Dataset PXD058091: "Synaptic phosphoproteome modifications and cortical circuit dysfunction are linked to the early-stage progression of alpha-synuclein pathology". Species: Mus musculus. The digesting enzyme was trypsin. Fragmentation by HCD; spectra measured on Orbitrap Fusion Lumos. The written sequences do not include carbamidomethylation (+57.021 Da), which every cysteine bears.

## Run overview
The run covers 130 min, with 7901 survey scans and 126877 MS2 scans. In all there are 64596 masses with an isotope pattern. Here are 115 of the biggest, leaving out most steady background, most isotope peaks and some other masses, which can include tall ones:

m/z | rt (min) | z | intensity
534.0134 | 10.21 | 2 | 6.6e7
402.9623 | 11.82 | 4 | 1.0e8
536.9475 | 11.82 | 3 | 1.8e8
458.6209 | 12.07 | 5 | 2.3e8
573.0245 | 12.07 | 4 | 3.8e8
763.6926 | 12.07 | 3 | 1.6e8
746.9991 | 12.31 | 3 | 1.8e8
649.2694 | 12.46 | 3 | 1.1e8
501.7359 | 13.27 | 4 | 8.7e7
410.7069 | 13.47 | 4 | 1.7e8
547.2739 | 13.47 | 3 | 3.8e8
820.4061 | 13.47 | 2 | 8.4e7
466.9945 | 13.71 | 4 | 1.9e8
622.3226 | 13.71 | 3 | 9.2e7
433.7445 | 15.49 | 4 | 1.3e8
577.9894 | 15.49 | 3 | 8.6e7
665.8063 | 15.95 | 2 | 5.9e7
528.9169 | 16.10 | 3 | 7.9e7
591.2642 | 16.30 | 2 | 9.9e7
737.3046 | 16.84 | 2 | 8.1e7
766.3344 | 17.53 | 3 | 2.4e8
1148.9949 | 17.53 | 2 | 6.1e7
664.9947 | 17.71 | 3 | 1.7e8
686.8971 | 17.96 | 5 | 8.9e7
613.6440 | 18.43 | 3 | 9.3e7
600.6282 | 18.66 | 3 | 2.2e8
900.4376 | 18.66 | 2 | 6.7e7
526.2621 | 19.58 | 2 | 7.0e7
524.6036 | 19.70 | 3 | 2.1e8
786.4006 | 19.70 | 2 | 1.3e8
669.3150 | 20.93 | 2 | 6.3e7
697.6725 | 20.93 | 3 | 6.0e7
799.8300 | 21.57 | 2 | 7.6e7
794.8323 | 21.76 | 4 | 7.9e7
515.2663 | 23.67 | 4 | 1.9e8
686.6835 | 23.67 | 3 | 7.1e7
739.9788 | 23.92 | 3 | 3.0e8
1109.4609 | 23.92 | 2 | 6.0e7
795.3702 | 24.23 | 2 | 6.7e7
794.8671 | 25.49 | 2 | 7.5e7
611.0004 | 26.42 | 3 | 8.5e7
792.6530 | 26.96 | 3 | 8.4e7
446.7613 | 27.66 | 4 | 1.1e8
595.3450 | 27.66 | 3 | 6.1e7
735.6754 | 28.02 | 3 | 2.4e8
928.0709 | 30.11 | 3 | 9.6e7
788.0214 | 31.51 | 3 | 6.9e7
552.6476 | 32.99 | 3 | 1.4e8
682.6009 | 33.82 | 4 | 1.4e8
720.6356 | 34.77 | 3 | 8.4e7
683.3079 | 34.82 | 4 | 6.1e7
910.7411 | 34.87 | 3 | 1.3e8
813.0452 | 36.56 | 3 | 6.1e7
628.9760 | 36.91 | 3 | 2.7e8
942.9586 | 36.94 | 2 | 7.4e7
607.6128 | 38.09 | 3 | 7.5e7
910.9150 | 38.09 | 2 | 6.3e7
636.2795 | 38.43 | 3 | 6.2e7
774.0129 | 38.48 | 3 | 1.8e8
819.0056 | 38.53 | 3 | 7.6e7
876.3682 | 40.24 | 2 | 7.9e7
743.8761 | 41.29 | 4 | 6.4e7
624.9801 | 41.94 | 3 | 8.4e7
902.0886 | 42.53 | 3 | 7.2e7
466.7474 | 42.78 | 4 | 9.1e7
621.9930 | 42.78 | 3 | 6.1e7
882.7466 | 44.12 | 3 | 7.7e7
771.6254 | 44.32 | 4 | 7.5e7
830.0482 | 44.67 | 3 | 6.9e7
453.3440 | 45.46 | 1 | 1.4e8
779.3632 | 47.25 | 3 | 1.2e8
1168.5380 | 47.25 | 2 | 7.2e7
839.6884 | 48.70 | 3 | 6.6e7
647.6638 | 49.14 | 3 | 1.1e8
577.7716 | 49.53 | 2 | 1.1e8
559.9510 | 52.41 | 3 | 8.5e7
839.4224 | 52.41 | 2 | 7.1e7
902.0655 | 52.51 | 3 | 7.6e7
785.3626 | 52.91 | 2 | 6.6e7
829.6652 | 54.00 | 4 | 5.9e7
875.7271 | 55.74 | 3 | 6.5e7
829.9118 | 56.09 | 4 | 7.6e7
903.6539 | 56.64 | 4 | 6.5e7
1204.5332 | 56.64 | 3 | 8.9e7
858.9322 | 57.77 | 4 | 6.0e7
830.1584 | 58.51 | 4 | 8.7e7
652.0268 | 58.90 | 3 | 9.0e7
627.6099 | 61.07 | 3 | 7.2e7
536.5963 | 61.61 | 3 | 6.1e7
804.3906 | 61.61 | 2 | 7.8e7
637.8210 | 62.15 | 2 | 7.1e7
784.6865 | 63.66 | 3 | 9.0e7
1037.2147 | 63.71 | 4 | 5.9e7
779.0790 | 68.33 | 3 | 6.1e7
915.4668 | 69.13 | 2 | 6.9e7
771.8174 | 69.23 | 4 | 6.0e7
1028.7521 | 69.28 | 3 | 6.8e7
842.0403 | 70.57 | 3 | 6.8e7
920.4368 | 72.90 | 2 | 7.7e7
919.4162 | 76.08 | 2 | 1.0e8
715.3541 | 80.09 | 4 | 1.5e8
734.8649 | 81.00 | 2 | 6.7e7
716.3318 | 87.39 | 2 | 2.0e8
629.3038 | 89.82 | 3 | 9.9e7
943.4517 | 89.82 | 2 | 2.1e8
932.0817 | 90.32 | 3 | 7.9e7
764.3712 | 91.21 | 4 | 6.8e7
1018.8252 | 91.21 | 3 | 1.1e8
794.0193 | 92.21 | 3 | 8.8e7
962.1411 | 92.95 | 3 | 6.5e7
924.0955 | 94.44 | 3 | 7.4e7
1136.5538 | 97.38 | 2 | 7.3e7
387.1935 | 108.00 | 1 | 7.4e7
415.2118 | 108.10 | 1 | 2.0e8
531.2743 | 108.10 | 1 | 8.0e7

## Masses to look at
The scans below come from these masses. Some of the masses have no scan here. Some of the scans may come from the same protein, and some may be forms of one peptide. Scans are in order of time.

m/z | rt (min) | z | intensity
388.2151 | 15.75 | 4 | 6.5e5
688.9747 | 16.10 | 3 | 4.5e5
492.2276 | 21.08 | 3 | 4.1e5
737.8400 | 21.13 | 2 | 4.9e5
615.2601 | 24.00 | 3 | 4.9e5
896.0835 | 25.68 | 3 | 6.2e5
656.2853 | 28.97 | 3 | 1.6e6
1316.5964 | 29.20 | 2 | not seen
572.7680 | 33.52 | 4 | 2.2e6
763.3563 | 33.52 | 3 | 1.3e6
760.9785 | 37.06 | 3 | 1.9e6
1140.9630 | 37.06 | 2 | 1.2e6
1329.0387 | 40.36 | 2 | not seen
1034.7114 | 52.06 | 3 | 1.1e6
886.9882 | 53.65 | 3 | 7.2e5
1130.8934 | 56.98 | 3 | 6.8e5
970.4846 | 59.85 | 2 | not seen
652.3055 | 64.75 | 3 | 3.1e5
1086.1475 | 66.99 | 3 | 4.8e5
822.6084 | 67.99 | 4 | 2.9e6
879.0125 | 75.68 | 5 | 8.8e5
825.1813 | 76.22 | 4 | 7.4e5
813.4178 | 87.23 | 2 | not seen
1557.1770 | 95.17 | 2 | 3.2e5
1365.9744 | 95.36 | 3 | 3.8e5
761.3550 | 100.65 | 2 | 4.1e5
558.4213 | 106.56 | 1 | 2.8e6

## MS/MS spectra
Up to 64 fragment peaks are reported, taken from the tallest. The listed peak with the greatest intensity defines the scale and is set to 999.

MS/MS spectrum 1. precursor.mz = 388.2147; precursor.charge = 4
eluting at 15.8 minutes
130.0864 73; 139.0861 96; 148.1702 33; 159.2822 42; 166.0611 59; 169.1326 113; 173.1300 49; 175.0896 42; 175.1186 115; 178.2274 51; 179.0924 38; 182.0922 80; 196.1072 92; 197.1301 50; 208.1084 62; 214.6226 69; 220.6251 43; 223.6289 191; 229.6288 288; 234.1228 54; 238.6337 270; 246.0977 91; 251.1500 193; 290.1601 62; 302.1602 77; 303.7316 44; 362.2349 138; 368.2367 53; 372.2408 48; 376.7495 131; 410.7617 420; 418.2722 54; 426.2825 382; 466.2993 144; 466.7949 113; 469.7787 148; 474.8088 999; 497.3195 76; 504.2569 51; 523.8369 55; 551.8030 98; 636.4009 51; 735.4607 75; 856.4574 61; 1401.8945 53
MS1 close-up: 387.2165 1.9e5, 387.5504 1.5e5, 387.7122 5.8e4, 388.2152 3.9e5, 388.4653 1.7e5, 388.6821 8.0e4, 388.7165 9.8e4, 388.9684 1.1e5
Annotation: 497.3195 is y4+; 376.7495 is y6++; 426.2825 is y7++; 474.8088 is y8++; 251.1500 is b2+; 130.0864 is y1-NH3+; 735.4607 is y6-NH3+; 368.2367 is y6-NH3++; 466.2993 is y8-NH3++; 504.2569 is b5-H3PO4+; 169.1326 is internal-PV-CO; 197.1301 is internal-PV
Call: LHSS(+79.97)PPVVRPRPK (prob. 0.70); alternatively LHS(+79.97)SPPVVRPRPK (prob. 0.20)
Localization is not certain.

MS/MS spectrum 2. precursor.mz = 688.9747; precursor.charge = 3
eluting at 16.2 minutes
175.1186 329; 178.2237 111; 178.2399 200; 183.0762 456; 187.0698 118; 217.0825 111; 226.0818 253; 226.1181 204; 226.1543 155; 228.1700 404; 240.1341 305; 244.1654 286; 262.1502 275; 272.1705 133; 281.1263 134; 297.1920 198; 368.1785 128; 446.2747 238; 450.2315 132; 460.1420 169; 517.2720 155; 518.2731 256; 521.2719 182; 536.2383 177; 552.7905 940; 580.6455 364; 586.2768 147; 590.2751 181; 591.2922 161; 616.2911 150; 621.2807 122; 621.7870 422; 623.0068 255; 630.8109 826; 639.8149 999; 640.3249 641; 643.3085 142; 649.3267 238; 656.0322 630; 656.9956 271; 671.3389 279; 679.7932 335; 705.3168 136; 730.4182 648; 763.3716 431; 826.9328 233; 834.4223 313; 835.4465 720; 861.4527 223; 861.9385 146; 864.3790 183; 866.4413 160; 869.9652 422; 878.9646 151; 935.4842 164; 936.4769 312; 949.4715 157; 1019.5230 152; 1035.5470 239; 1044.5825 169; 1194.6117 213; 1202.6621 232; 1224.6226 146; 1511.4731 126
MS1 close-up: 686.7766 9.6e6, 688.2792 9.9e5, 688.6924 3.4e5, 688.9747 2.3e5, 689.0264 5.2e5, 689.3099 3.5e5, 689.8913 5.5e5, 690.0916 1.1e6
Annotation: 175.1186 is y1+; 262.1502 is y2+; 450.2315 is y4+; 521.2719 is y5+; 649.3267 is y6+; 763.3716 is y7+; 949.4715 is y9+; 281.1263 is b5++; 861.9385 is y17-H3PO4++; 217.0825 is a2+
Call: EDSKTSTS(+79.97)VTSVNQASTSR (prob. 0.20); alternatively EDS(+79.97)KTSTSVTSVNQASTSR (prob. 0.20); alternatively EDSKTS(+79.97)TSVTSVNQASTSR (prob. 0.15); alternatively EDSKT(+79.97)STSVTSVNQASTSR (prob. 0.10)
Localization is not certain.

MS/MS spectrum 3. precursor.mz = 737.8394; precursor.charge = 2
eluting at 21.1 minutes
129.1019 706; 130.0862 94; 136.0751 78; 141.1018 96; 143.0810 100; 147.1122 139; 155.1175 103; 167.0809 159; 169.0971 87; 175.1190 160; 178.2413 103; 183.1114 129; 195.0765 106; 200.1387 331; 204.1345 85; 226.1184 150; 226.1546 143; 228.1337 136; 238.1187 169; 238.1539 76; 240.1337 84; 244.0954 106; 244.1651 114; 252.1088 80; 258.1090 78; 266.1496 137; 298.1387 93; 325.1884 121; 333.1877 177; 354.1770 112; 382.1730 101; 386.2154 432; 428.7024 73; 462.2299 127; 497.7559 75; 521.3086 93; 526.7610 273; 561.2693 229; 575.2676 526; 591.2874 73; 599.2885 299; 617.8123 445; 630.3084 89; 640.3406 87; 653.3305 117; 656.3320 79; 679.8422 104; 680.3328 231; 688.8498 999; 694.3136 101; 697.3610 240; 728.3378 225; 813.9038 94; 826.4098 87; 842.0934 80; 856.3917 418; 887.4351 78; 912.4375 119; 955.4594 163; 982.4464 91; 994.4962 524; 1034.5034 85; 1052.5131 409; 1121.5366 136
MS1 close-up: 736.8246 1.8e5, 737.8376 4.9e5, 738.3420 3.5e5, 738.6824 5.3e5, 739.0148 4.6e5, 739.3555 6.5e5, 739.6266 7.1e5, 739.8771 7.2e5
Annotation: 175.1190 is y1+; 333.1877 is y3+; 462.2299 is y4+; 599.2885 is y5+; 728.3378 is y6+; 856.3917 is y7+; 428.7024 is y7++; 955.4594 is y8+; 1052.5131 is y9+; 526.7610 is y9++; 143.0810 is b2+; 1034.5034 is y9-H2O+; 1121.5366 is y10-H3PO4+; 561.2693 is y10-H3PO4++; 617.8123 is y11-H3PO4++; 653.3305 is y12-H3PO4++; 238.1539 is b3-H2O+; 325.1884 is b4-H3PO4+; 521.3086 is b6-H3PO4+; 688.8498 is prec-H3PO4++; 200.1387 is internal-VQ-CO; 228.1337 is internal-VQ; 258.1090 is internal-QE; 591.2874 is internal-PVQEH
Call: AALS(+79.97)PVQEHETGR (prob. 0.99)

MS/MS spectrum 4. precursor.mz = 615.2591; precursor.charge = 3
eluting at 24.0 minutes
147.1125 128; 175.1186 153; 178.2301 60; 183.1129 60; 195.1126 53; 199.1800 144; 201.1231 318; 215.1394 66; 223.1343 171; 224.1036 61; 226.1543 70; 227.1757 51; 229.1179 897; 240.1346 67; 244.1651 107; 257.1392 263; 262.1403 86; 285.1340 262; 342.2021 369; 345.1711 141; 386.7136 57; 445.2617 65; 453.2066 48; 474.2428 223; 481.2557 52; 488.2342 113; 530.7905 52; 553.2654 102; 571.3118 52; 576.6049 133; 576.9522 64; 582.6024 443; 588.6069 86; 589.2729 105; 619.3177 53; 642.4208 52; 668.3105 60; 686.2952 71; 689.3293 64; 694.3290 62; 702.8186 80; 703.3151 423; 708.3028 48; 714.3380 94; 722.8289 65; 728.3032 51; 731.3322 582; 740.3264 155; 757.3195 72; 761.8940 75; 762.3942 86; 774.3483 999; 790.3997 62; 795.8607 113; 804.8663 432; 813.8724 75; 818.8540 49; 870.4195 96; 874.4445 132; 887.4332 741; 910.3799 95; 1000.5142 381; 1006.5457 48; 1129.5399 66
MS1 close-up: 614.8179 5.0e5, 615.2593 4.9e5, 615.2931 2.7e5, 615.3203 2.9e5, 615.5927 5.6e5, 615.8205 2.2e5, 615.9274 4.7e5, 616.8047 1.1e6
Annotation: 175.1186 is y1+; 445.2617 is y4+; 223.1343 is y4++; 689.3293 is y6+; 345.1711 is y6++; 453.2066 is y8++; 553.2654 is y10++; 668.3105 is y12++; 285.1340 is b2+; 702.8186 is y13-H3PO4++; 731.3322 is y14-H3PO4++; 804.8663 is y15-H3PO4++; 728.3032 is b7-H3PO4+; 257.1392 is a2+; 582.6024 is prec-H3PO4+++
Call: HFGS(+79.97)TESITDEDGGRR (prob. 0.90); alternatively HFGST(+79.97)ESITDEDGGRR (prob. 0.05)
Localization is not certain.
Another precursor seems to contribute: VEIIANDQGNR (2+), giving 229.1179 is b2+; 342.2021 is b3+; 474.2428 is y4+; 703.3151 is y6+; 774.3483 is y7+; 887.4332 is y8+; 1000.5142 is y9+

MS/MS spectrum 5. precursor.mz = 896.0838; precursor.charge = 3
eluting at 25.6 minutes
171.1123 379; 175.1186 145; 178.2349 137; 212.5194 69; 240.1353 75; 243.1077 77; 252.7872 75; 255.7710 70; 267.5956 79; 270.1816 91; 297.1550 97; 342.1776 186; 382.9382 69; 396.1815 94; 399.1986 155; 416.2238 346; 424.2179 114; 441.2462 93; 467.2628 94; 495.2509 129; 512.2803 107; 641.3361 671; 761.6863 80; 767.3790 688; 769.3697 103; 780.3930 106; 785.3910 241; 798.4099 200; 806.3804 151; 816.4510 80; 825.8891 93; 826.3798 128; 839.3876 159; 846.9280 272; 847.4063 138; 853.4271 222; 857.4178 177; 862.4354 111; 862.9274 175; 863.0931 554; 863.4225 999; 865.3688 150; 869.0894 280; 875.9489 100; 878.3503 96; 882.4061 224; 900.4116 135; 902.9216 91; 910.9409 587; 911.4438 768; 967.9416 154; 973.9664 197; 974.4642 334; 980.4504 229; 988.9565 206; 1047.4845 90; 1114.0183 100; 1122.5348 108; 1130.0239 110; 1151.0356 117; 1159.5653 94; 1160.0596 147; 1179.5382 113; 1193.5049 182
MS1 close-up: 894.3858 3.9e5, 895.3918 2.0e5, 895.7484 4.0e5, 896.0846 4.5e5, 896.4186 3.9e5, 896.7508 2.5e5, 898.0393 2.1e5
Annotation: 175.1186 is y1+; 416.2238 is y4+; 641.3361 is y6+; 171.1123 is b2+; 270.1816 is b3+; 441.2462 is b5+; 512.2803 is b6+; 853.4271 is b18++; 910.9409 is b19++; 399.1986 is y4-NH3+; 767.3790 is y8-H3PO4+; 882.4061 is y9-H3PO4+; 988.9565 is y20-H3PO4++; 424.2179 is b5-NH3+; 495.2509 is b6-NH3+; 973.9664 is b21-H3PO4++; 863.0931 is prec-H3PO4+++; 243.1077 is internal-GNA; 342.1776 is internal-VGNA; 863.4225 is prec-H3PO4+++ isotope; 911.4438 is b19++ isotope; 974.4642 is b21-H3PO4++ isotope
Call: AVVGNAVPCGARPGGARDN(+0.98)GS(+79.97)PQPGSR selected as M+1 (prob. 0.90)

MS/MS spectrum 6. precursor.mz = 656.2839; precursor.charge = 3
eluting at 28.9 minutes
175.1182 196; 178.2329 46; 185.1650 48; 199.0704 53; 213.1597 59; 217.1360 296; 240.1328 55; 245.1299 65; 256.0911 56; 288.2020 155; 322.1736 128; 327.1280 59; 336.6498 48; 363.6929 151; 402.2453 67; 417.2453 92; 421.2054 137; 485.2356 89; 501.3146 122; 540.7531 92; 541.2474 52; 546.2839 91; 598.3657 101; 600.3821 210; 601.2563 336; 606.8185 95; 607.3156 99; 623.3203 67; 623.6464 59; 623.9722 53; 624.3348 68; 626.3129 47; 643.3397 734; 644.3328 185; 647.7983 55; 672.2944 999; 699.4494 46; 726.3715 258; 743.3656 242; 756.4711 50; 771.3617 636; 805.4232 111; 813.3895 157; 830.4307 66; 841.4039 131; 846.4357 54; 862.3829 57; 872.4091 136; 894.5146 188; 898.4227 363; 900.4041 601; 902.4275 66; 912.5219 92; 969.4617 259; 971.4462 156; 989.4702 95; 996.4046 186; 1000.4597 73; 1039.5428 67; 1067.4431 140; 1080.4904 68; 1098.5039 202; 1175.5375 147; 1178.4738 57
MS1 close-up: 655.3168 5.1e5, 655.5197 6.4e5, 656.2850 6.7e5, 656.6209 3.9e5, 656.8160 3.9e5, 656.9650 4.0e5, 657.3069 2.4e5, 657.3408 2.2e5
Annotation: 175.1182 is y1+; 288.2020 is y2+; 417.2453 is y3+; 546.2839 is y4+; 643.3397 is y5+; 322.1736 is y5++; 996.4046 is y8+; 1067.4431 is y9+; 601.2563 is b5+; 672.2944 is b6+; 336.6498 is b6++; 771.3617 is b7+; 900.4041 is b8+; 971.4462 is b9+; 626.3129 is y5-NH3+; 726.3715 is y6-H3PO4+; 363.6929 is y6-H3PO4++; 841.4039 is y7-H3PO4+; 421.2054 is y7-H3PO4++; 898.4227 is y8-H3PO4+; 969.4617 is y9-H3PO4+; 485.2356 is y9-H3PO4++; 1098.5039 is y10-H3PO4+; 1178.4738 is y10-H2O+; 743.3656 is a7+; 872.4091 is a8+
Call: REEGEAVEAGDT(+79.97)PEELR (prob. 0.99)

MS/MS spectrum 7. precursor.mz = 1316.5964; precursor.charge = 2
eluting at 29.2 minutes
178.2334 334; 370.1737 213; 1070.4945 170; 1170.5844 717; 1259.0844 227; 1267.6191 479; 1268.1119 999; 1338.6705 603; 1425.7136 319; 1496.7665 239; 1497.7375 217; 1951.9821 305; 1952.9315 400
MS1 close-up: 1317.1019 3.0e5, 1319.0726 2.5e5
Annotation: 1170.5844 is y13+; 1338.6705 is y15+; 1425.7136 is y16+; 1496.7665 is y17+; 1951.9821 is y22+; 1267.6191 is prec-H3PO4++; 1268.1119 is prec-H3PO4++ isotope
Call: (+42.01)-AS(+79.97)GSAGKPTGEAASPAPGSAVGGASSQPR (prob. 0.30); alternatively (+42.01)-ASGS(+79.97)AGKPTGEAASPAPGSAVGGASSQPR (prob. 0.25)
Localization is not certain.

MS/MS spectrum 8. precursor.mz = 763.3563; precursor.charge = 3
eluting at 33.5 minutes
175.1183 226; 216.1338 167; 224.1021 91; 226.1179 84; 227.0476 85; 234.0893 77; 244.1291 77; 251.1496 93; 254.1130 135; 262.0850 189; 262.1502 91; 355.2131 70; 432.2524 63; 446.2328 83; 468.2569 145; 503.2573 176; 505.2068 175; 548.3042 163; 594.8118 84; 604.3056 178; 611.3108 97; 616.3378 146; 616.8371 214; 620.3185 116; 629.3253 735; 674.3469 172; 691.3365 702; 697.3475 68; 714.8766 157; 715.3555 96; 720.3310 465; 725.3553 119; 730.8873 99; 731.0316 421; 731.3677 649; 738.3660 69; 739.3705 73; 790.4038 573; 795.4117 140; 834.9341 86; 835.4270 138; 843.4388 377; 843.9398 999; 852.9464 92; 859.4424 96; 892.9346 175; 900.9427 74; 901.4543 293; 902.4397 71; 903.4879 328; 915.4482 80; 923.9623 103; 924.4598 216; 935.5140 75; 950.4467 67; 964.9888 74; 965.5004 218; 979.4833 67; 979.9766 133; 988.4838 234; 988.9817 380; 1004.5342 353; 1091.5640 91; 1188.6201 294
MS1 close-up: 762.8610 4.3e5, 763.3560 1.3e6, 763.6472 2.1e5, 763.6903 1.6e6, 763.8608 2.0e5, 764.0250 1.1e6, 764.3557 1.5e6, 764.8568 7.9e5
Annotation: 175.1183 is y1+; 355.2131 is y5++; 935.5140 is y7+; 468.2569 is y7++; 262.0850 is b2+; 505.2068 is b4+; 1004.5342 is y8-H3PO4+; 616.3378 is y10-H3PO4++; 738.3660 is y12-H3PO4++; 843.4388 is y14-H3PO4++; 900.9427 is y15-H3PO4++; 964.9888 is y16-H3PO4++; 234.0893 is a2+; 616.8371 is y10-H3PO4++ isotope
Call: TCKDPIEDINS(+79.97)PEHIQRR (prob. 0.99)

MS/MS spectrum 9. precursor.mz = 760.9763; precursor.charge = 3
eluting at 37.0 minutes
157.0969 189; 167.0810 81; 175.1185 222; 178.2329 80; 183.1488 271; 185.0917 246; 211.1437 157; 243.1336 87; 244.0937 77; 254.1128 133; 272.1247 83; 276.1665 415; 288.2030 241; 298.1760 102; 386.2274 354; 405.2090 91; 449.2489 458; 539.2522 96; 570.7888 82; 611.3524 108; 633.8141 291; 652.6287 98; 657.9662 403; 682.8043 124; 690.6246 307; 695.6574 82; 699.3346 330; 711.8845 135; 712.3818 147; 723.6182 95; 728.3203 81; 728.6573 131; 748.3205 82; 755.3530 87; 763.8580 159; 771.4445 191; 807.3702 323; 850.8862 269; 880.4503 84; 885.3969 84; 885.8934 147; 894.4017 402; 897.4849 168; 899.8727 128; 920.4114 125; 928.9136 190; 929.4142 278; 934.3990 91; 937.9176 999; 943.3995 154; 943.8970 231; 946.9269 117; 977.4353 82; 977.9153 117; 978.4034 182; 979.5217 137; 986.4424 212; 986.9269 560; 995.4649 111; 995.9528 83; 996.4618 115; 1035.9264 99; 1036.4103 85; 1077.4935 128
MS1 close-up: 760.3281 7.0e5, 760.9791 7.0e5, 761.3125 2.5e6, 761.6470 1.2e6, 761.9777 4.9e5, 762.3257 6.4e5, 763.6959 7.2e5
Annotation: 175.1185 is y1+; 276.1665 is y2+; 405.2090 is y3+; 771.4445 is y6+; 386.2274 is y6++; 995.4649 is y8+; 211.1437 is b2+; 298.1760 is b3+; 897.4849 is y8-H3PO4+; 449.2489 is y8-H3PO4++; 570.7888 is y10-H3PO4++; 682.8043 is y12-H3PO4++; 748.3205 is y13-H3PO4++; 899.8727 is y16-H3PO4++; 183.1488 is a2+; 728.3203 is prec-H3PO4+++; 254.1128 is internal-PSS-H2O; 272.1247 is internal-PSS; 728.6573 is prec-H3PO4+++ isotope; 996.4618 is y8+ isotope
Call: LPSSSSEMGS(+79.97)QDGS(+79.97)PLRETR (prob. 0.99)

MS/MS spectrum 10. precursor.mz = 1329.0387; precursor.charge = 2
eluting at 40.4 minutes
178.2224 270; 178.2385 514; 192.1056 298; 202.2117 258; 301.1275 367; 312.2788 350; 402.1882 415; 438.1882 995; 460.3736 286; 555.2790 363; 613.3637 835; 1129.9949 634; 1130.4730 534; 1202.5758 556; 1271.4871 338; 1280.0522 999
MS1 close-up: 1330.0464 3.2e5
Annotation: 613.3637 is y5+; 1202.5758 is y10+; 301.1275 is b2+; 438.1882 is b3+; 1129.9949 is y19-H3PO4++; 1280.0522 is prec-H3PO4++
Call: YHHVNS(+79.97)YDEDDTTEEEPVEIR (prob. 0.40); alternatively YHHVNSY(+79.97)DEDDTTEEEPVEIR (prob. 0.20)
Localization is not certain.

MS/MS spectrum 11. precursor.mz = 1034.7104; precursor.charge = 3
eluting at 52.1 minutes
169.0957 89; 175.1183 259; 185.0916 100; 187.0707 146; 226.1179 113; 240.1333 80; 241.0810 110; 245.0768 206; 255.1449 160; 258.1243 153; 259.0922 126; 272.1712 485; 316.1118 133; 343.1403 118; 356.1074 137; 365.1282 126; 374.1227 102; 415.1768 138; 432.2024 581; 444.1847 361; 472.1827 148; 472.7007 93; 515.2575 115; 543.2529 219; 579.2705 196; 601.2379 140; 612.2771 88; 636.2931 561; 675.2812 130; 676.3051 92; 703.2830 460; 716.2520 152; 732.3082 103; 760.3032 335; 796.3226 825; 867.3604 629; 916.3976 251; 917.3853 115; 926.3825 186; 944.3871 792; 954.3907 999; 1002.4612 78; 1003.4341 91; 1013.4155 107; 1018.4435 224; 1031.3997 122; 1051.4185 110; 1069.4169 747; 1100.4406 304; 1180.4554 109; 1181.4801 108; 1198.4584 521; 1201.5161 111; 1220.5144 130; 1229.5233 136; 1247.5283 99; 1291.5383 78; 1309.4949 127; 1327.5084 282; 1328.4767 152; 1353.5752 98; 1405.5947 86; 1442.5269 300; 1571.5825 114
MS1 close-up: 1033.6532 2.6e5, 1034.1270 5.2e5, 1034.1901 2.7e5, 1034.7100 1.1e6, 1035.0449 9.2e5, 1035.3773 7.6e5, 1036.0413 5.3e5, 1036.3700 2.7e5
Annotation: 175.1183 is y1+; 272.1712 is y2+; 432.2024 is y3+; 579.2705 is y4+; 636.2931 is y5+; 796.3226 is y6+; 867.3604 is y7+; 954.3907 is y8+; 1069.4169 is y9+; 1198.4584 is y10+; 1327.5084 is y11+; 1442.5269 is y12+; 1571.5825 is y13+; 444.1847 is b4+; 543.2529 is b5+; 703.2830 is b6+; 760.3032 is b7+; 944.3871 is b9+; 472.7007 is b9++; 255.1449 is y2-NH3+; 415.1768 is y3-NH3+; 1051.4185 is y9-H2O+; 1180.4554 is y10-H2O+; 1309.4949 is y11-H2O+; 343.1403 is b6-H2O++; 926.3825 is b9-H2O+; 1013.4155 is b10-H3PO4+; 1100.4406 is b11-H3PO4+; 515.2575 is a5+; 732.3082 is a7+; 916.3976 is a9+; 185.0916 is internal-PS; 187.0707 is internal-GE; 241.0810 is internal-EE-H2O; 245.0768 is internal-ED; 259.0922 is internal-EE; 316.1118 is internal-GEE; 365.1282 is internal-CGF
Call: DGDRVCGPSS(+79.97)SFGEEDEEDSACGFCPR (prob. 0.60); alternatively DGDRVCGPSSS(+79.97)FGEEDEEDSACGFCPR (prob. 0.35)
Localization is not certain.

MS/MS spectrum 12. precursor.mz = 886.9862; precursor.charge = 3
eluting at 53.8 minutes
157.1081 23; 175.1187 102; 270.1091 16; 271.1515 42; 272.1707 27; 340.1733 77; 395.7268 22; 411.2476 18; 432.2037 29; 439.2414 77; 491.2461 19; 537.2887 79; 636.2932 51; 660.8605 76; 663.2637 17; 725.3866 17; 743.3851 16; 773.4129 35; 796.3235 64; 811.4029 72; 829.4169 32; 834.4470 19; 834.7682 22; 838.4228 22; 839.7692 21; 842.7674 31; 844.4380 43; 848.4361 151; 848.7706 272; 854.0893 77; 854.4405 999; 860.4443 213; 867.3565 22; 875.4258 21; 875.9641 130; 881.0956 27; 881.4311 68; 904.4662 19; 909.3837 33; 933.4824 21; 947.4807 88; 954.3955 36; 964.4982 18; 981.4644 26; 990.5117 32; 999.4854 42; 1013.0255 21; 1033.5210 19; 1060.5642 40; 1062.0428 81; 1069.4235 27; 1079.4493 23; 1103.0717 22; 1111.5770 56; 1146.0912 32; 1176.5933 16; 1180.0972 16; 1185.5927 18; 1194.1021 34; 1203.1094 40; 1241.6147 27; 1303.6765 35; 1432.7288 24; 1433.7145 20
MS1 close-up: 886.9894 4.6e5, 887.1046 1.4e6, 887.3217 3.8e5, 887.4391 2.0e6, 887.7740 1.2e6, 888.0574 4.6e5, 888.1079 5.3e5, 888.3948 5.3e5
Annotation: 175.1187 is y1+; 272.1707 is y2+; 432.2037 is y3+; 636.2932 is y5+; 796.3235 is y6+; 867.3565 is y7+; 954.3955 is y8+; 1069.4235 is y9+; 157.1081 is y1-H2O+
Call: VCGPSSS(+79.97)FGEEDEEDSACGFCPR (prob. 0.35); alternatively VCGPSS(+79.97)SFGEEDEEDSACGFCPR (prob. 0.25); alternatively VCGPS(+79.97)SSFGEEDEEDSACGFCPR (prob. 0.25)
Localization is not certain.

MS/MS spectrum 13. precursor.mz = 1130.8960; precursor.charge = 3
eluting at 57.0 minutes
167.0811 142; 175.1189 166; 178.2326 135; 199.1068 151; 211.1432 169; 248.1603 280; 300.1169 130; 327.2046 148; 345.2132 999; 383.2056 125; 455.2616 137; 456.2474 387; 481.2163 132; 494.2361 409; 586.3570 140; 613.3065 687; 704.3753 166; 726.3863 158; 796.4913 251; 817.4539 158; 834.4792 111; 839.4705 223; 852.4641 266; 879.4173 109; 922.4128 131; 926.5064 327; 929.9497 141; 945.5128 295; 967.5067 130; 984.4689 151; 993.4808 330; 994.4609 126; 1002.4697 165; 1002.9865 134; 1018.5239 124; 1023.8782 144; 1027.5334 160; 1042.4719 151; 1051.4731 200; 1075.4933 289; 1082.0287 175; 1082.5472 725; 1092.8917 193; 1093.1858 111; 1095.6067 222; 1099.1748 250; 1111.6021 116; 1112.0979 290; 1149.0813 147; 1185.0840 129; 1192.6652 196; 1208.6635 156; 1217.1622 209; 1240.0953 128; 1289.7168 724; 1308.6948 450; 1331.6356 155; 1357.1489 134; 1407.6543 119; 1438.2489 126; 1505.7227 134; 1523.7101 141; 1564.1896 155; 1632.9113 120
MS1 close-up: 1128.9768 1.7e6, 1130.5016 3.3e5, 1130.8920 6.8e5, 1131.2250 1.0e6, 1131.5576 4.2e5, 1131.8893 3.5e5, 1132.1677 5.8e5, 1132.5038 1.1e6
Annotation: 248.1603 is y2+; 345.2132 is y3+; 586.3570 is y5+; 796.4913 is y7+; 1095.6067 is y11+; 1192.6652 is y12+; 1289.7168 is y13+; 613.3065 is b7+; 726.3863 is b8+; 839.4705 is b9+; 926.5064 is b10+; 1051.4731 is b21++; 1523.7101 is b31++; 327.2046 is y3-H2O+; 455.2616 is y4-H2O+; 456.2474 is y4-NH3+; 1082.5472 is b12-H3PO4+; 1002.4697 is b21-H3PO4++; 1042.4719 is b21-H2O++; 199.1068 is internal-PT; 211.1432 is internal-PL; 494.2361 is internal-PPGGGQ
Call: RGAAAADLLSSS(+79.97)PESQHGGTQPPGGGQPLLQPTK (prob. 0.55); alternatively RGAAAADLLSS(+79.97)SPESQHGGTQPPGGGQPLLQPTK (prob. 0.30)
Localization is not certain.

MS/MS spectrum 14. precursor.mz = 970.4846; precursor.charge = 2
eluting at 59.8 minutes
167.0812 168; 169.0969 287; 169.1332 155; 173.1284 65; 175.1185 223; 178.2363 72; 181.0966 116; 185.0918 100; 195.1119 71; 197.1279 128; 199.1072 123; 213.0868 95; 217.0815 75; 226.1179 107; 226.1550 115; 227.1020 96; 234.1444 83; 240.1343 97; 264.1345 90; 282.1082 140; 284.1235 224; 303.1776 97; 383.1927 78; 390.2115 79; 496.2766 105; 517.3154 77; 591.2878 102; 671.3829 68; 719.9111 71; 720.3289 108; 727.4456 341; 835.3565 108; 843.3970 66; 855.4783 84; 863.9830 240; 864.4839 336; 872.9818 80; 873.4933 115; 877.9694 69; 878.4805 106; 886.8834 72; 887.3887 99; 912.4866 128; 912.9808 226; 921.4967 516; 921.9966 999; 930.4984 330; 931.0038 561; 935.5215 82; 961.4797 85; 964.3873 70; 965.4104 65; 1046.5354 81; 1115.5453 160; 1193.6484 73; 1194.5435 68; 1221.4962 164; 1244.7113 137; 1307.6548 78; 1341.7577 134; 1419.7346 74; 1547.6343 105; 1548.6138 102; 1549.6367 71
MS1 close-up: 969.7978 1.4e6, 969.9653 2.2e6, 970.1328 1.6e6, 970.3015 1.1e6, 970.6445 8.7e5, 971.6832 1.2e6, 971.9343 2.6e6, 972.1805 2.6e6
Annotation: 175.1185 is y1+; 303.1776 is y2+; 517.3154 is y4+; 727.4456 is y6+; 912.9808 is y16++; 720.3289 is b7+; 1046.5354 is b10+; 863.9830 is y16-H3PO4++; 1115.5453 is b11-H3PO4+; 921.4967 is prec-H3PO4++; 961.4797 is prec-H2O++; 864.4839 is y16-H3PO4++ isotope; 921.9966 is prec-H3PO4++ isotope
Call: DYSPAVSGLRS(+79.97)PITIQR (prob. 0.90)

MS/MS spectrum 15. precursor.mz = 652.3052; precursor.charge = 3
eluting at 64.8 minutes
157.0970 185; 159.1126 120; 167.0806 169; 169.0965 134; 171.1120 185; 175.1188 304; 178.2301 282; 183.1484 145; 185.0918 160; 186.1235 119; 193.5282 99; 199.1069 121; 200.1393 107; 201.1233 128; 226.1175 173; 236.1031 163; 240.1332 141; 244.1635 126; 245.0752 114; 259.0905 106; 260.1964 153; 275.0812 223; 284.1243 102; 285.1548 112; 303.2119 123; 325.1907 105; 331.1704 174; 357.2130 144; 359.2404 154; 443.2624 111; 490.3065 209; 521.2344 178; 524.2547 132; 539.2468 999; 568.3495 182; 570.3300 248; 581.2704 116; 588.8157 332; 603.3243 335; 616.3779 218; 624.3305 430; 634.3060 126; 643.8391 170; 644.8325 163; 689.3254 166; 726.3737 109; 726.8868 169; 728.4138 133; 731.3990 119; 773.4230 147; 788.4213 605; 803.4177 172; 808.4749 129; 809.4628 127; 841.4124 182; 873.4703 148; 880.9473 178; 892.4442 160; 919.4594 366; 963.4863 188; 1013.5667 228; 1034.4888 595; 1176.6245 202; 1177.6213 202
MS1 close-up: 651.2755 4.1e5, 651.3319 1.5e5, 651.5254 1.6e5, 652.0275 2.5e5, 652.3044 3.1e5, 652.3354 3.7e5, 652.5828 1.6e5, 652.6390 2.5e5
Annotation: 260.1964 is y2+; 570.3300 is y4+; 1013.5667 is y8+; 1176.6245 is y9+; 588.8157 is y9++; 726.3737 is y11++; 275.0812 is b2+; 643.8391 is y10-H2O++; 1177.6213 is y9+ isotope
Call: NCNDFQYESKVFYLK (prob. 0.90)
Another precursor seems to contribute: GVIDMGNSLIER (2+), giving 157.0970 is b2+; 175.1188 is y1+; 731.3990 is y6+; 788.4213 is y7+; 919.4594 is y8+; 1034.4888 is y9+

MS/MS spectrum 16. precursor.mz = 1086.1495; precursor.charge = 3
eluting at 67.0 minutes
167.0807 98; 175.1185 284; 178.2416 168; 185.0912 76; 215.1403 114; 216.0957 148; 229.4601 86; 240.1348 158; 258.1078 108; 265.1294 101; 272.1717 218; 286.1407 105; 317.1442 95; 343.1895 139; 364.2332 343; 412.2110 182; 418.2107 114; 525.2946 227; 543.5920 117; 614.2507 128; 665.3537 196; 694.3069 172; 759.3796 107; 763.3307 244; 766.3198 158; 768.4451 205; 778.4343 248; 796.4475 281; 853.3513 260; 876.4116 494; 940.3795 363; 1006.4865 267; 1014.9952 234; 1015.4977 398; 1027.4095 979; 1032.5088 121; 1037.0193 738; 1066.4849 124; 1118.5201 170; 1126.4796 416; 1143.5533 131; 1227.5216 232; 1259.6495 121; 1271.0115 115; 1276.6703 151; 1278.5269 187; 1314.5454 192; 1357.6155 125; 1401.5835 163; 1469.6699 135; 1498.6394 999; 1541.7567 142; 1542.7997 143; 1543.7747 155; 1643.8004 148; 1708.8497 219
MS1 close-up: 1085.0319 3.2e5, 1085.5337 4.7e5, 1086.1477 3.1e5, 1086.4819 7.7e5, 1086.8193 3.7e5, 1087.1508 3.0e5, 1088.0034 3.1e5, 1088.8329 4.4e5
Annotation: 175.1185 is y1+; 766.3198 is y6+; 853.3513 is y7+; 940.3795 is y8+; 1027.4095 is y9+; 1126.4796 is y10+; 1227.5216 is y11+; 1314.5454 is y12+; 1401.5835 is y13+; 1498.6394 is y14+; 343.1895 is b2+; 694.3069 is b5+; 412.2110 is b3-H3PO4+; 525.2946 is b4-H3PO4+; 763.3307 is b6-H2O+; 796.4475 is b7-H3PO4+; 876.4116 is b7-H2O+; 167.0807 is internal-PS-H2O; 185.0912 is internal-PS; 216.0957 is internal-TN; 258.1078 is internal-QE; 286.1407 is internal-TPS; 317.1442 is internal-TNT
Call: RWS(+79.97)LASLPSSGYGTNTPSSTVSSSCSSQER (prob. 0.98)

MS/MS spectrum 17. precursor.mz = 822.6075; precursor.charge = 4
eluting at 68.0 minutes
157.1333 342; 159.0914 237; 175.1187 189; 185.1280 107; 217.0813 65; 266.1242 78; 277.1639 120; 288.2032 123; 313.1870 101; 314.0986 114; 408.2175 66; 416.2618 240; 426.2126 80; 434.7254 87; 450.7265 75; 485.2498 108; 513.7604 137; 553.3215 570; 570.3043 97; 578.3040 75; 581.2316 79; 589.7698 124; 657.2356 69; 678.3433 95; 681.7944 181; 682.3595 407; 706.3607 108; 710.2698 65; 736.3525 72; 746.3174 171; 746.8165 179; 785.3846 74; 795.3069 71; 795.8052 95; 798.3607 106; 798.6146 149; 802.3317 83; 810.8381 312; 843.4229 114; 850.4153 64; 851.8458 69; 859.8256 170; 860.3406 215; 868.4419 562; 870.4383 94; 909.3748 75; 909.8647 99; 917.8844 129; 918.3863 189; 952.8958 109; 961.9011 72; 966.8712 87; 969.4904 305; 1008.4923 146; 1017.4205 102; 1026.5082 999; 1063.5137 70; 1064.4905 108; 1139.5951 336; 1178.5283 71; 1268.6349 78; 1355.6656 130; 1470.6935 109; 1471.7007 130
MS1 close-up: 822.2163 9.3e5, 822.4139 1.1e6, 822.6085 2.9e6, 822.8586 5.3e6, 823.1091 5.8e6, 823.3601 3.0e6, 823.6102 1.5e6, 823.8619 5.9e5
Annotation: 175.1187 is y1+; 288.2032 is y2+; 416.2618 is y3+; 553.3215 is y4+; 277.1639 is y4++; 682.3595 is y5+; 868.4419 is y6+; 434.7254 is y6++; 969.4904 is y7+; 485.2498 is y7++; 1026.5082 is y8+; 513.7604 is y8++; 1139.5951 is y9+; 570.3043 is y9++; 1268.6349 is y10+; 1355.6656 is y11+; 678.3433 is y11++; 1470.6935 is y12+; 785.3846 is y13++; 185.1280 is b2+; 313.1870 is b3+; 578.3040 is b5+; 706.3607 is b6+; 843.4229 is b7+; 450.7265 is b8++; 1063.5137 is b9+; 1178.5283 is b10+; 589.7698 is b10++; 795.3069 is b13++; 859.8256 is b14++; 966.8712 is b16++; 426.2126 is y6-NH3++; 1008.4923 is y8-H2O+; 681.7944 is b12-H3PO4++; 746.3174 is b13-H3PO4++; 810.8381 is b14-H3PO4++; 917.8844 is b16-H3PO4++; 157.1333 is a2+; 217.0813 is internal-SE; 266.1242 is internal-QH; 159.0914 is imm(W); 746.8165 is b13-H3PO4++ isotope; 795.8052 is b13++ isotope; 918.3863 is b16-H3PO4++ isotope; 1471.7007 is y12+ isotope
Call: ALQQHQHGYDS(+79.97)DEEVDSELGTWEHQLR (prob. 0.99)

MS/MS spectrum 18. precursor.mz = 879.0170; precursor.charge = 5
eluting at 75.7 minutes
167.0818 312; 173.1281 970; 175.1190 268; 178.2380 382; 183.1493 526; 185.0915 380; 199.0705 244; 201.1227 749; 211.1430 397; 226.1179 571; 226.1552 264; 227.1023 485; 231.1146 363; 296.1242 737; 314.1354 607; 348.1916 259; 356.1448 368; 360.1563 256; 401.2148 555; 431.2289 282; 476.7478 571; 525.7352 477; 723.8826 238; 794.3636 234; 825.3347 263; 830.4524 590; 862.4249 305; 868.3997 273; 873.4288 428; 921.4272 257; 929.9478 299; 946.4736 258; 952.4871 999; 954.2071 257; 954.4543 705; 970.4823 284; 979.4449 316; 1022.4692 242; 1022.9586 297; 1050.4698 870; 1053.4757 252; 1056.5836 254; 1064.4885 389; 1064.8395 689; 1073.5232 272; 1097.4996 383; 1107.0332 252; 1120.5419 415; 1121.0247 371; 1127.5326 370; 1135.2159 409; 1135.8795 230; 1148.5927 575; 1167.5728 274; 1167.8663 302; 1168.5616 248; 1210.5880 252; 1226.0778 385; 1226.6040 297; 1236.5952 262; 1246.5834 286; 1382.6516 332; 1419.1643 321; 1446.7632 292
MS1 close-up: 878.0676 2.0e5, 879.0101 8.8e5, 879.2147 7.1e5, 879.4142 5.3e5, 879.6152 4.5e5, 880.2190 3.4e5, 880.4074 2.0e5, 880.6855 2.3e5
Annotation: 175.1190 is y1+; 401.2148 is y3+; 1050.4698 is y9+; 525.7352 is y9++; 1246.5834 is y11+; 1419.1643 is y24++; 201.1227 is b2+; 348.1916 is b3+; 1382.6516 is b24++; 952.4871 is y9-H3PO4+; 476.7478 is y9-H3PO4++; 1148.5927 is y11-H3PO4+; 431.2289 is b4-H2O+; 173.1281 is a2+; 296.1242 is internal-EPS-H2O; 314.1354 is internal-EPS; 356.1448 is internal-PEE
Call: SLFTEPSEPLPEEPKLEGMAFHHCHKDPVPQSGLS(+79.97)PER selected as M+1 (prob. 0.45); alternatively SLFTEPSEPLPEEPKLEGMAFHHCHKDPVPQS(+79.97)GLSPER selected as M+1 (prob. 0.15)
Localization is not certain.

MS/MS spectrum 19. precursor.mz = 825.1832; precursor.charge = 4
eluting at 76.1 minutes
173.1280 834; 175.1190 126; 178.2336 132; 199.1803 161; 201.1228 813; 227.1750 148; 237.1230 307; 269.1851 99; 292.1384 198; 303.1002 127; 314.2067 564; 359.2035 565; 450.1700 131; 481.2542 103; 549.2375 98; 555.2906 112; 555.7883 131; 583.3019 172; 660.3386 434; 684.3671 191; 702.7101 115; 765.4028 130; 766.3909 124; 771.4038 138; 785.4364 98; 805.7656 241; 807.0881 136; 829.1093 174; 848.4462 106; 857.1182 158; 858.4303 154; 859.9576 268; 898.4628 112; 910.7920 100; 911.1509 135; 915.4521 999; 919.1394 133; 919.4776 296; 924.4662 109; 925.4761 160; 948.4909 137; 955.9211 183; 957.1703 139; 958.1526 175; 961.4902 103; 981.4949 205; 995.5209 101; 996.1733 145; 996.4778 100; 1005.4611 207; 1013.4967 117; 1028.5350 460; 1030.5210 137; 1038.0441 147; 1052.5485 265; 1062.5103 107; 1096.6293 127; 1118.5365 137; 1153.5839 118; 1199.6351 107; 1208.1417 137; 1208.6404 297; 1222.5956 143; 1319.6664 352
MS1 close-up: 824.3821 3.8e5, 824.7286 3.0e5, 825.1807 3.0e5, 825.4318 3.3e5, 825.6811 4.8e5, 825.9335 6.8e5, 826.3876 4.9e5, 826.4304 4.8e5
Annotation: 175.1190 is y1+; 359.2035 is y3+; 684.3671 is y6+; 771.4038 is y7+; 858.4303 is y8+; 915.4521 is y9+; 1028.5350 is y10+; 583.3019 is y11++; 1319.6664 is y13+; 660.3386 is y13++; 765.4028 is y15++; 1052.5485 is y20++; 1208.1417 is y23++; 805.7656 is y23+++; 201.1228 is b2+; 314.2067 is b3+; 1199.6351 is y23-NH3++; 785.4364 is b8-H3PO4+; 1096.6293 is b11-H3PO4+; 924.4662 is b17-H2O++; 173.1280 is a2+; 199.1803 is internal-LI-CO; 227.1750 is internal-LI; 292.1384 is internal-PGH; 1208.6404 is y23++ isotope
Call: SLILTSTS(+79.97)PTLPRPHSPLPGHLGSSPLDSPR (prob. 0.55); alternatively SLILTS(+79.97)TSPTLPRPHSPLPGHLGSSPLDSPR (prob. 0.20); alternatively SLILT(+79.97)STSPTLPRPHSPLPGHLGSSPLDSPR (prob. 0.10); alternatively SLILTST(+79.97)SPTLPRPHSPLPGHLGSSPLDSPR (prob. 0.10)
Localization is not certain.

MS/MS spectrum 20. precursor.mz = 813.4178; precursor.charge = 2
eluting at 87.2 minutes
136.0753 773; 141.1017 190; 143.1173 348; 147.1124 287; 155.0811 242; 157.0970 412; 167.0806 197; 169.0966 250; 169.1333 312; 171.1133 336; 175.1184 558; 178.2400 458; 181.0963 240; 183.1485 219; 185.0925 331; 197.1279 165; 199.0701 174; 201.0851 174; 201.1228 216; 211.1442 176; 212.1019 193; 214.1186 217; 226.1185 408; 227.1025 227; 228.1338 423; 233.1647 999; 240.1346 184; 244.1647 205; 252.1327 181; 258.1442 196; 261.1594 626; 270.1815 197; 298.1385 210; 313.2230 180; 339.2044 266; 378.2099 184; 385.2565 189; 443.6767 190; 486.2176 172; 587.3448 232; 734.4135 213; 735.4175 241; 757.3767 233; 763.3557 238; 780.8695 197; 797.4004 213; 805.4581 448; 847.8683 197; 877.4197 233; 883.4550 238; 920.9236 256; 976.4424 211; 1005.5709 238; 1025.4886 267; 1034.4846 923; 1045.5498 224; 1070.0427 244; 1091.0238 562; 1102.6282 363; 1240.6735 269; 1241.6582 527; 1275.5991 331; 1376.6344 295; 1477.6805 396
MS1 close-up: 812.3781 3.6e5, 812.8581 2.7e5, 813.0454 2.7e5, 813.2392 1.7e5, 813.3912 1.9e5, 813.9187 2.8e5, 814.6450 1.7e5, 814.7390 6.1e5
Annotation: 175.1184 is y1+; 385.2565 is y3+; 587.3448 is y5+; 734.4135 is y6+; 805.4581 is y7+; 1005.5709 is y9+; 1102.6282 is y10+; 157.0970 is b2+; 270.1815 is b3+; 339.2044 is b4-H2O+; 1240.6735 is b13-H3PO4+
Call: GVLSS(+79.97)PSLAFTTPIR (prob. 0.60); alternatively GVLS(+79.97)SPSLAFTTPIR (prob. 0.40)
Localization is not certain.

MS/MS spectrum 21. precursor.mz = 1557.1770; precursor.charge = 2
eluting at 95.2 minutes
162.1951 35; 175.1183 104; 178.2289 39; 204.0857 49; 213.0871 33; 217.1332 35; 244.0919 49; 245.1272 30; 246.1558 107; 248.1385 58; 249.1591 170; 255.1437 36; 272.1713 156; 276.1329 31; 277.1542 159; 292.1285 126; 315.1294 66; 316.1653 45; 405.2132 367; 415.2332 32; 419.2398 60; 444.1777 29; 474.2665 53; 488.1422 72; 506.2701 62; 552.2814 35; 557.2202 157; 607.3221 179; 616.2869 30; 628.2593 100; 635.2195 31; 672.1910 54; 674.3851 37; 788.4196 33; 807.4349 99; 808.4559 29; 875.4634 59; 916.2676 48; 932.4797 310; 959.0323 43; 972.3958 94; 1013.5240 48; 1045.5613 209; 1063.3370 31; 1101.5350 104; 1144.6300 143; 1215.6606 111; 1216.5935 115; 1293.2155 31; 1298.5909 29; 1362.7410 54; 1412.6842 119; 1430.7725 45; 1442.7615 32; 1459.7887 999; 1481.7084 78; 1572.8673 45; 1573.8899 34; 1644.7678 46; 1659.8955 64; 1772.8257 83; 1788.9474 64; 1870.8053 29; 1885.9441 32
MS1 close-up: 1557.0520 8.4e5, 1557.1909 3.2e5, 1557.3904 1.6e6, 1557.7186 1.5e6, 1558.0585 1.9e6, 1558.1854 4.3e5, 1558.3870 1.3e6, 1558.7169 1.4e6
Annotation: 175.1183 is y1+; 272.1713 is y2+; 419.2398 is y3+; 506.2701 is y4+; 607.3221 is y5+; 807.4349 is y7+; 1101.5350 is y9+; 1412.6842 is y12+; 1870.8053 is y16+; 557.2202 is b5+; 628.2593 is b6+; 972.3958 is b9+; 255.1437 is y2-NH3+; 1481.7084 is y13-H3PO4+; 1644.7678 is y14-H3PO4+; 1772.8257 is y16-H3PO4+; 292.1285 is internal-GAY; 315.1294 is internal-AEN; 405.2132 is internal-LGAY
Call: (+42.01)-AAENEASQESALGAYS(+79.97)PVDYMSITSFPR (prob. 0.99)

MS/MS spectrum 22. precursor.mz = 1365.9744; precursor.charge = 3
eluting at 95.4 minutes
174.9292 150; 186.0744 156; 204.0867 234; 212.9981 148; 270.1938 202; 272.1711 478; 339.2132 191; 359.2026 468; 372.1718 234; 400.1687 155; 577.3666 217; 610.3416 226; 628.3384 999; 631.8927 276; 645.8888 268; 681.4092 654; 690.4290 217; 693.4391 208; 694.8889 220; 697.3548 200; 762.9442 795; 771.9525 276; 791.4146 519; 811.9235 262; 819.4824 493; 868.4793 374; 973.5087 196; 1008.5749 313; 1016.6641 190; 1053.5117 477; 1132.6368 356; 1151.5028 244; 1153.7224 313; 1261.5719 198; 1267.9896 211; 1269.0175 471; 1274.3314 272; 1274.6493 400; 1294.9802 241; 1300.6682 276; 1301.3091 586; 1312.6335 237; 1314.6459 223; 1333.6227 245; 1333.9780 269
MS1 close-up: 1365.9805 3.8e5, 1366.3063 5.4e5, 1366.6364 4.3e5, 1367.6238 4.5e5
Annotation: 272.1711 is y2+; 359.2026 is y3+; 628.3384 is y6+; 1151.5028 is y10+; 270.1938 is b2+; 791.4146 is b6+; 694.8889 is b11++; 811.9235 is b13++; 868.4793 is b14++; 610.3416 is y6-H2O+; 697.3548 is y7-H3PO4+; 1053.5117 is y10-H3PO4+; 339.2132 is b3-H3PO4+; 693.4391 is b6-H3PO4+; 1016.6641 is b9-H3PO4+; 1153.7224 is b10-H3PO4+; 577.3666 is b10-H3PO4++; 645.8888 is b11-H3PO4++; 681.4092 is b12-H3PO4++; 762.9442 is b13-H3PO4++; 819.4824 is b14-H3PO4++
Call: RLS(+79.97)LQLPILHHAYLPSIGGVDASCVS(+79.97)PCVS(+79.97)PTASPR (prob. 0.70); alternatively RLS(+79.97)LQLPILHHAYLPSIGGVDAS(+79.97)CVSPCVS(+79.97)PTASPR (prob. 0.10); alternatively RLS(+79.97)LQLPILHHAYLPS(+79.97)IGGVDASCVSPCVS(+79.97)PTASPR (prob. 0.05)
Localization is not certain.

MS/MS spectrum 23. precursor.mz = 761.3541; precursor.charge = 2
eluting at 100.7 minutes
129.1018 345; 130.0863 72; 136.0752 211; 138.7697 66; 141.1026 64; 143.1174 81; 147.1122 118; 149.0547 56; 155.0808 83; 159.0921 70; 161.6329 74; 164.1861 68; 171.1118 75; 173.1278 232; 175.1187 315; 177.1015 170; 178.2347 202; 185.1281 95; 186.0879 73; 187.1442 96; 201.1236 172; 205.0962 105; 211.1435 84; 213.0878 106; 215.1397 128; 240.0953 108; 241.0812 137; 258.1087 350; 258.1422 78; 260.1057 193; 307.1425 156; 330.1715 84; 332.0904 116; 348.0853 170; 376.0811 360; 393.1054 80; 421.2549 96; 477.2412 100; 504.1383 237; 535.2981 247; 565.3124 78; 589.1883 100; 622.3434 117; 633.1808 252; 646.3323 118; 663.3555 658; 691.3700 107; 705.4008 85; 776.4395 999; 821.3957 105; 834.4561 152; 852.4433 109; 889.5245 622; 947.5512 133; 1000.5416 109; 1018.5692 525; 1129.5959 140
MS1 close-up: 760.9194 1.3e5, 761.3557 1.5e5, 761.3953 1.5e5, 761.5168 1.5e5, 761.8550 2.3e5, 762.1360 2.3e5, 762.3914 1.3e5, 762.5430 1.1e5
Annotation: no ion series assigned
Call: none found

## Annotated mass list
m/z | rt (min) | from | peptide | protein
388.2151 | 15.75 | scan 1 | LHSS(+79.97)PPVVRPRPK (site uncertain) | Mast1
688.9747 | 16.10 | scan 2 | EDSKTSTS(+79.97)VTSVNQASTSR (only a guess) | Gabbr2, if the peptide is right
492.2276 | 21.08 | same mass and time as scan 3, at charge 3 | AALS(+79.97)PVQEHETGR | Mast1
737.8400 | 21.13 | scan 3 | AALS(+79.97)PVQEHETGR | Mast1
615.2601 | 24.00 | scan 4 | HFGS(+79.97)TESITDEDGGRR (site uncertain) | Mast1
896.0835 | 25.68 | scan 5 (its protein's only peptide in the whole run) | AVVGNAVPCGARPGGARDN(+0.98)GS(+79.97)PQPGSR selected as M+1 | Atp13a1 (rests on one peptide)
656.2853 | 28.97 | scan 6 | REEGEAVEAGDT(+79.97)PEELR | Ptpn23
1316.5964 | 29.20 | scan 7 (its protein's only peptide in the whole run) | (+42.01)-AS(+79.97)GSAGKPTGEAASPAPGSAVGGASSQPR (only a guess) | Tlnrd1, if the peptide is right (rests on one peptide)
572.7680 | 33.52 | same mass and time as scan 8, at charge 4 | TCKDPIEDINS(+79.97)PEHIQRR | Gabbr2
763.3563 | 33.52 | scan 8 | TCKDPIEDINS(+79.97)PEHIQRR | Gabbr2
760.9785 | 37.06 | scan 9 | LPSSSSEMGS(+79.97)QDGS(+79.97)PLRETR | Ggt7
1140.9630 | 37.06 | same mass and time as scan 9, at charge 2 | LPSSSSEMGS(+79.97)QDGS(+79.97)PLRETR | Ggt7
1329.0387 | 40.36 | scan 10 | YHHVNS(+79.97)YDEDDTTEEEPVEIR (only a guess) | Mast1, if the peptide is right
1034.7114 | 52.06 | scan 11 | DGDRVCGPSS(+79.97)SFGEEDEEDSACGFCPR (site uncertain) | Ddhd1
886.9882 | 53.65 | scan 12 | VCGPSSS(+79.97)FGEEDEEDSACGFCPR (site uncertain) | Ddhd1
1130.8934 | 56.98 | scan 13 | RGAAAADLLSSS(+79.97)PESQHGGTQPPGGGQPLLQPTK (site uncertain) | Ptpn23
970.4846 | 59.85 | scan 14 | DYSPAVSGLRS(+79.97)PITIQR | Mast1
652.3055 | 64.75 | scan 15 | NCNDFQYESKVFYLK | Ywhah
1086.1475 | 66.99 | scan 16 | RWS(+79.97)LASLPSSGYGTNTPSSTVSSSCSSQER | Mast1
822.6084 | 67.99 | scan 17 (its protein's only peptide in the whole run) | ALQQHQHGYDS(+79.97)DEEVDSELGTWEHQLR | Sugp1 (rests on one peptide)
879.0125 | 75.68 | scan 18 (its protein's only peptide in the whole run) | SLFTEPSEPLPEEPKLEGMAFHHCHKDPVPQSGLS(+79.97)PER selected as M+1 (only a guess) | Slc30a3, if the peptide is right (rests on one peptide)
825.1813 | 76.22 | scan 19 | SLILTSTS(+79.97)PTLPRPHSPLPGHLGSSPLDSPR (site uncertain) | Mast1
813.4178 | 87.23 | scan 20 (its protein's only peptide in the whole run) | GVLSS(+79.97)PSLAFTTPIR (site uncertain) | Nup35 (rests on one peptide)
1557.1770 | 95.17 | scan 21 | (+42.01)-AAENEASQESALGAYS(+79.97)PVDYMSITSFPR | Ggt7
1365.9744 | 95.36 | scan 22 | RLS(+79.97)LQLPILHHAYLPSIGGVDASCVS(+79.97)PCVS(+79.97)PTASPR (site uncertain) | Gabbr2
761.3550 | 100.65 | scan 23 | no label | -
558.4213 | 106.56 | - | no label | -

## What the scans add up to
- Scans 1, 3, 4, 14, 16 and 19: 6 peptides of Microtubule-associated serine/threonine-protein kinase 1 (Mast1, Q9R1L5). These scans cover residues 36-66, 88-117, 136-151, 958-974, 1241-1253 and 1411-1423 of its 1570 residues. Scan 10 may belong here too.
- Scans 6 and 13: 2 peptides of Tyrosine-protein phosphatase non-receptor type 23 (Ptpn23, Q6PB44). These scans cover residues 733-749 and 1168-1201 of its 1692 residues.
- Scans 8 and 22: 2 peptides of Gamma-aminobutyric acid type B receptor subunit 2 (Gabbr2, Q80T41). These scans cover residues 873-925 of its 940 residues. Scan 2 may belong here too.
- Scans 9 and 21: 2 peptides of Glutathione hydrolase 7 (Ggt7, Q99JP7). These scans cover residues 2-29 and 70-89 of its 662 residues.
- Scans 11 and 12: 2 peptides of DDHD domain containing 1 (Ddhd1, F8WIJ5). These scans cover residues 198-224 of its 918 residues.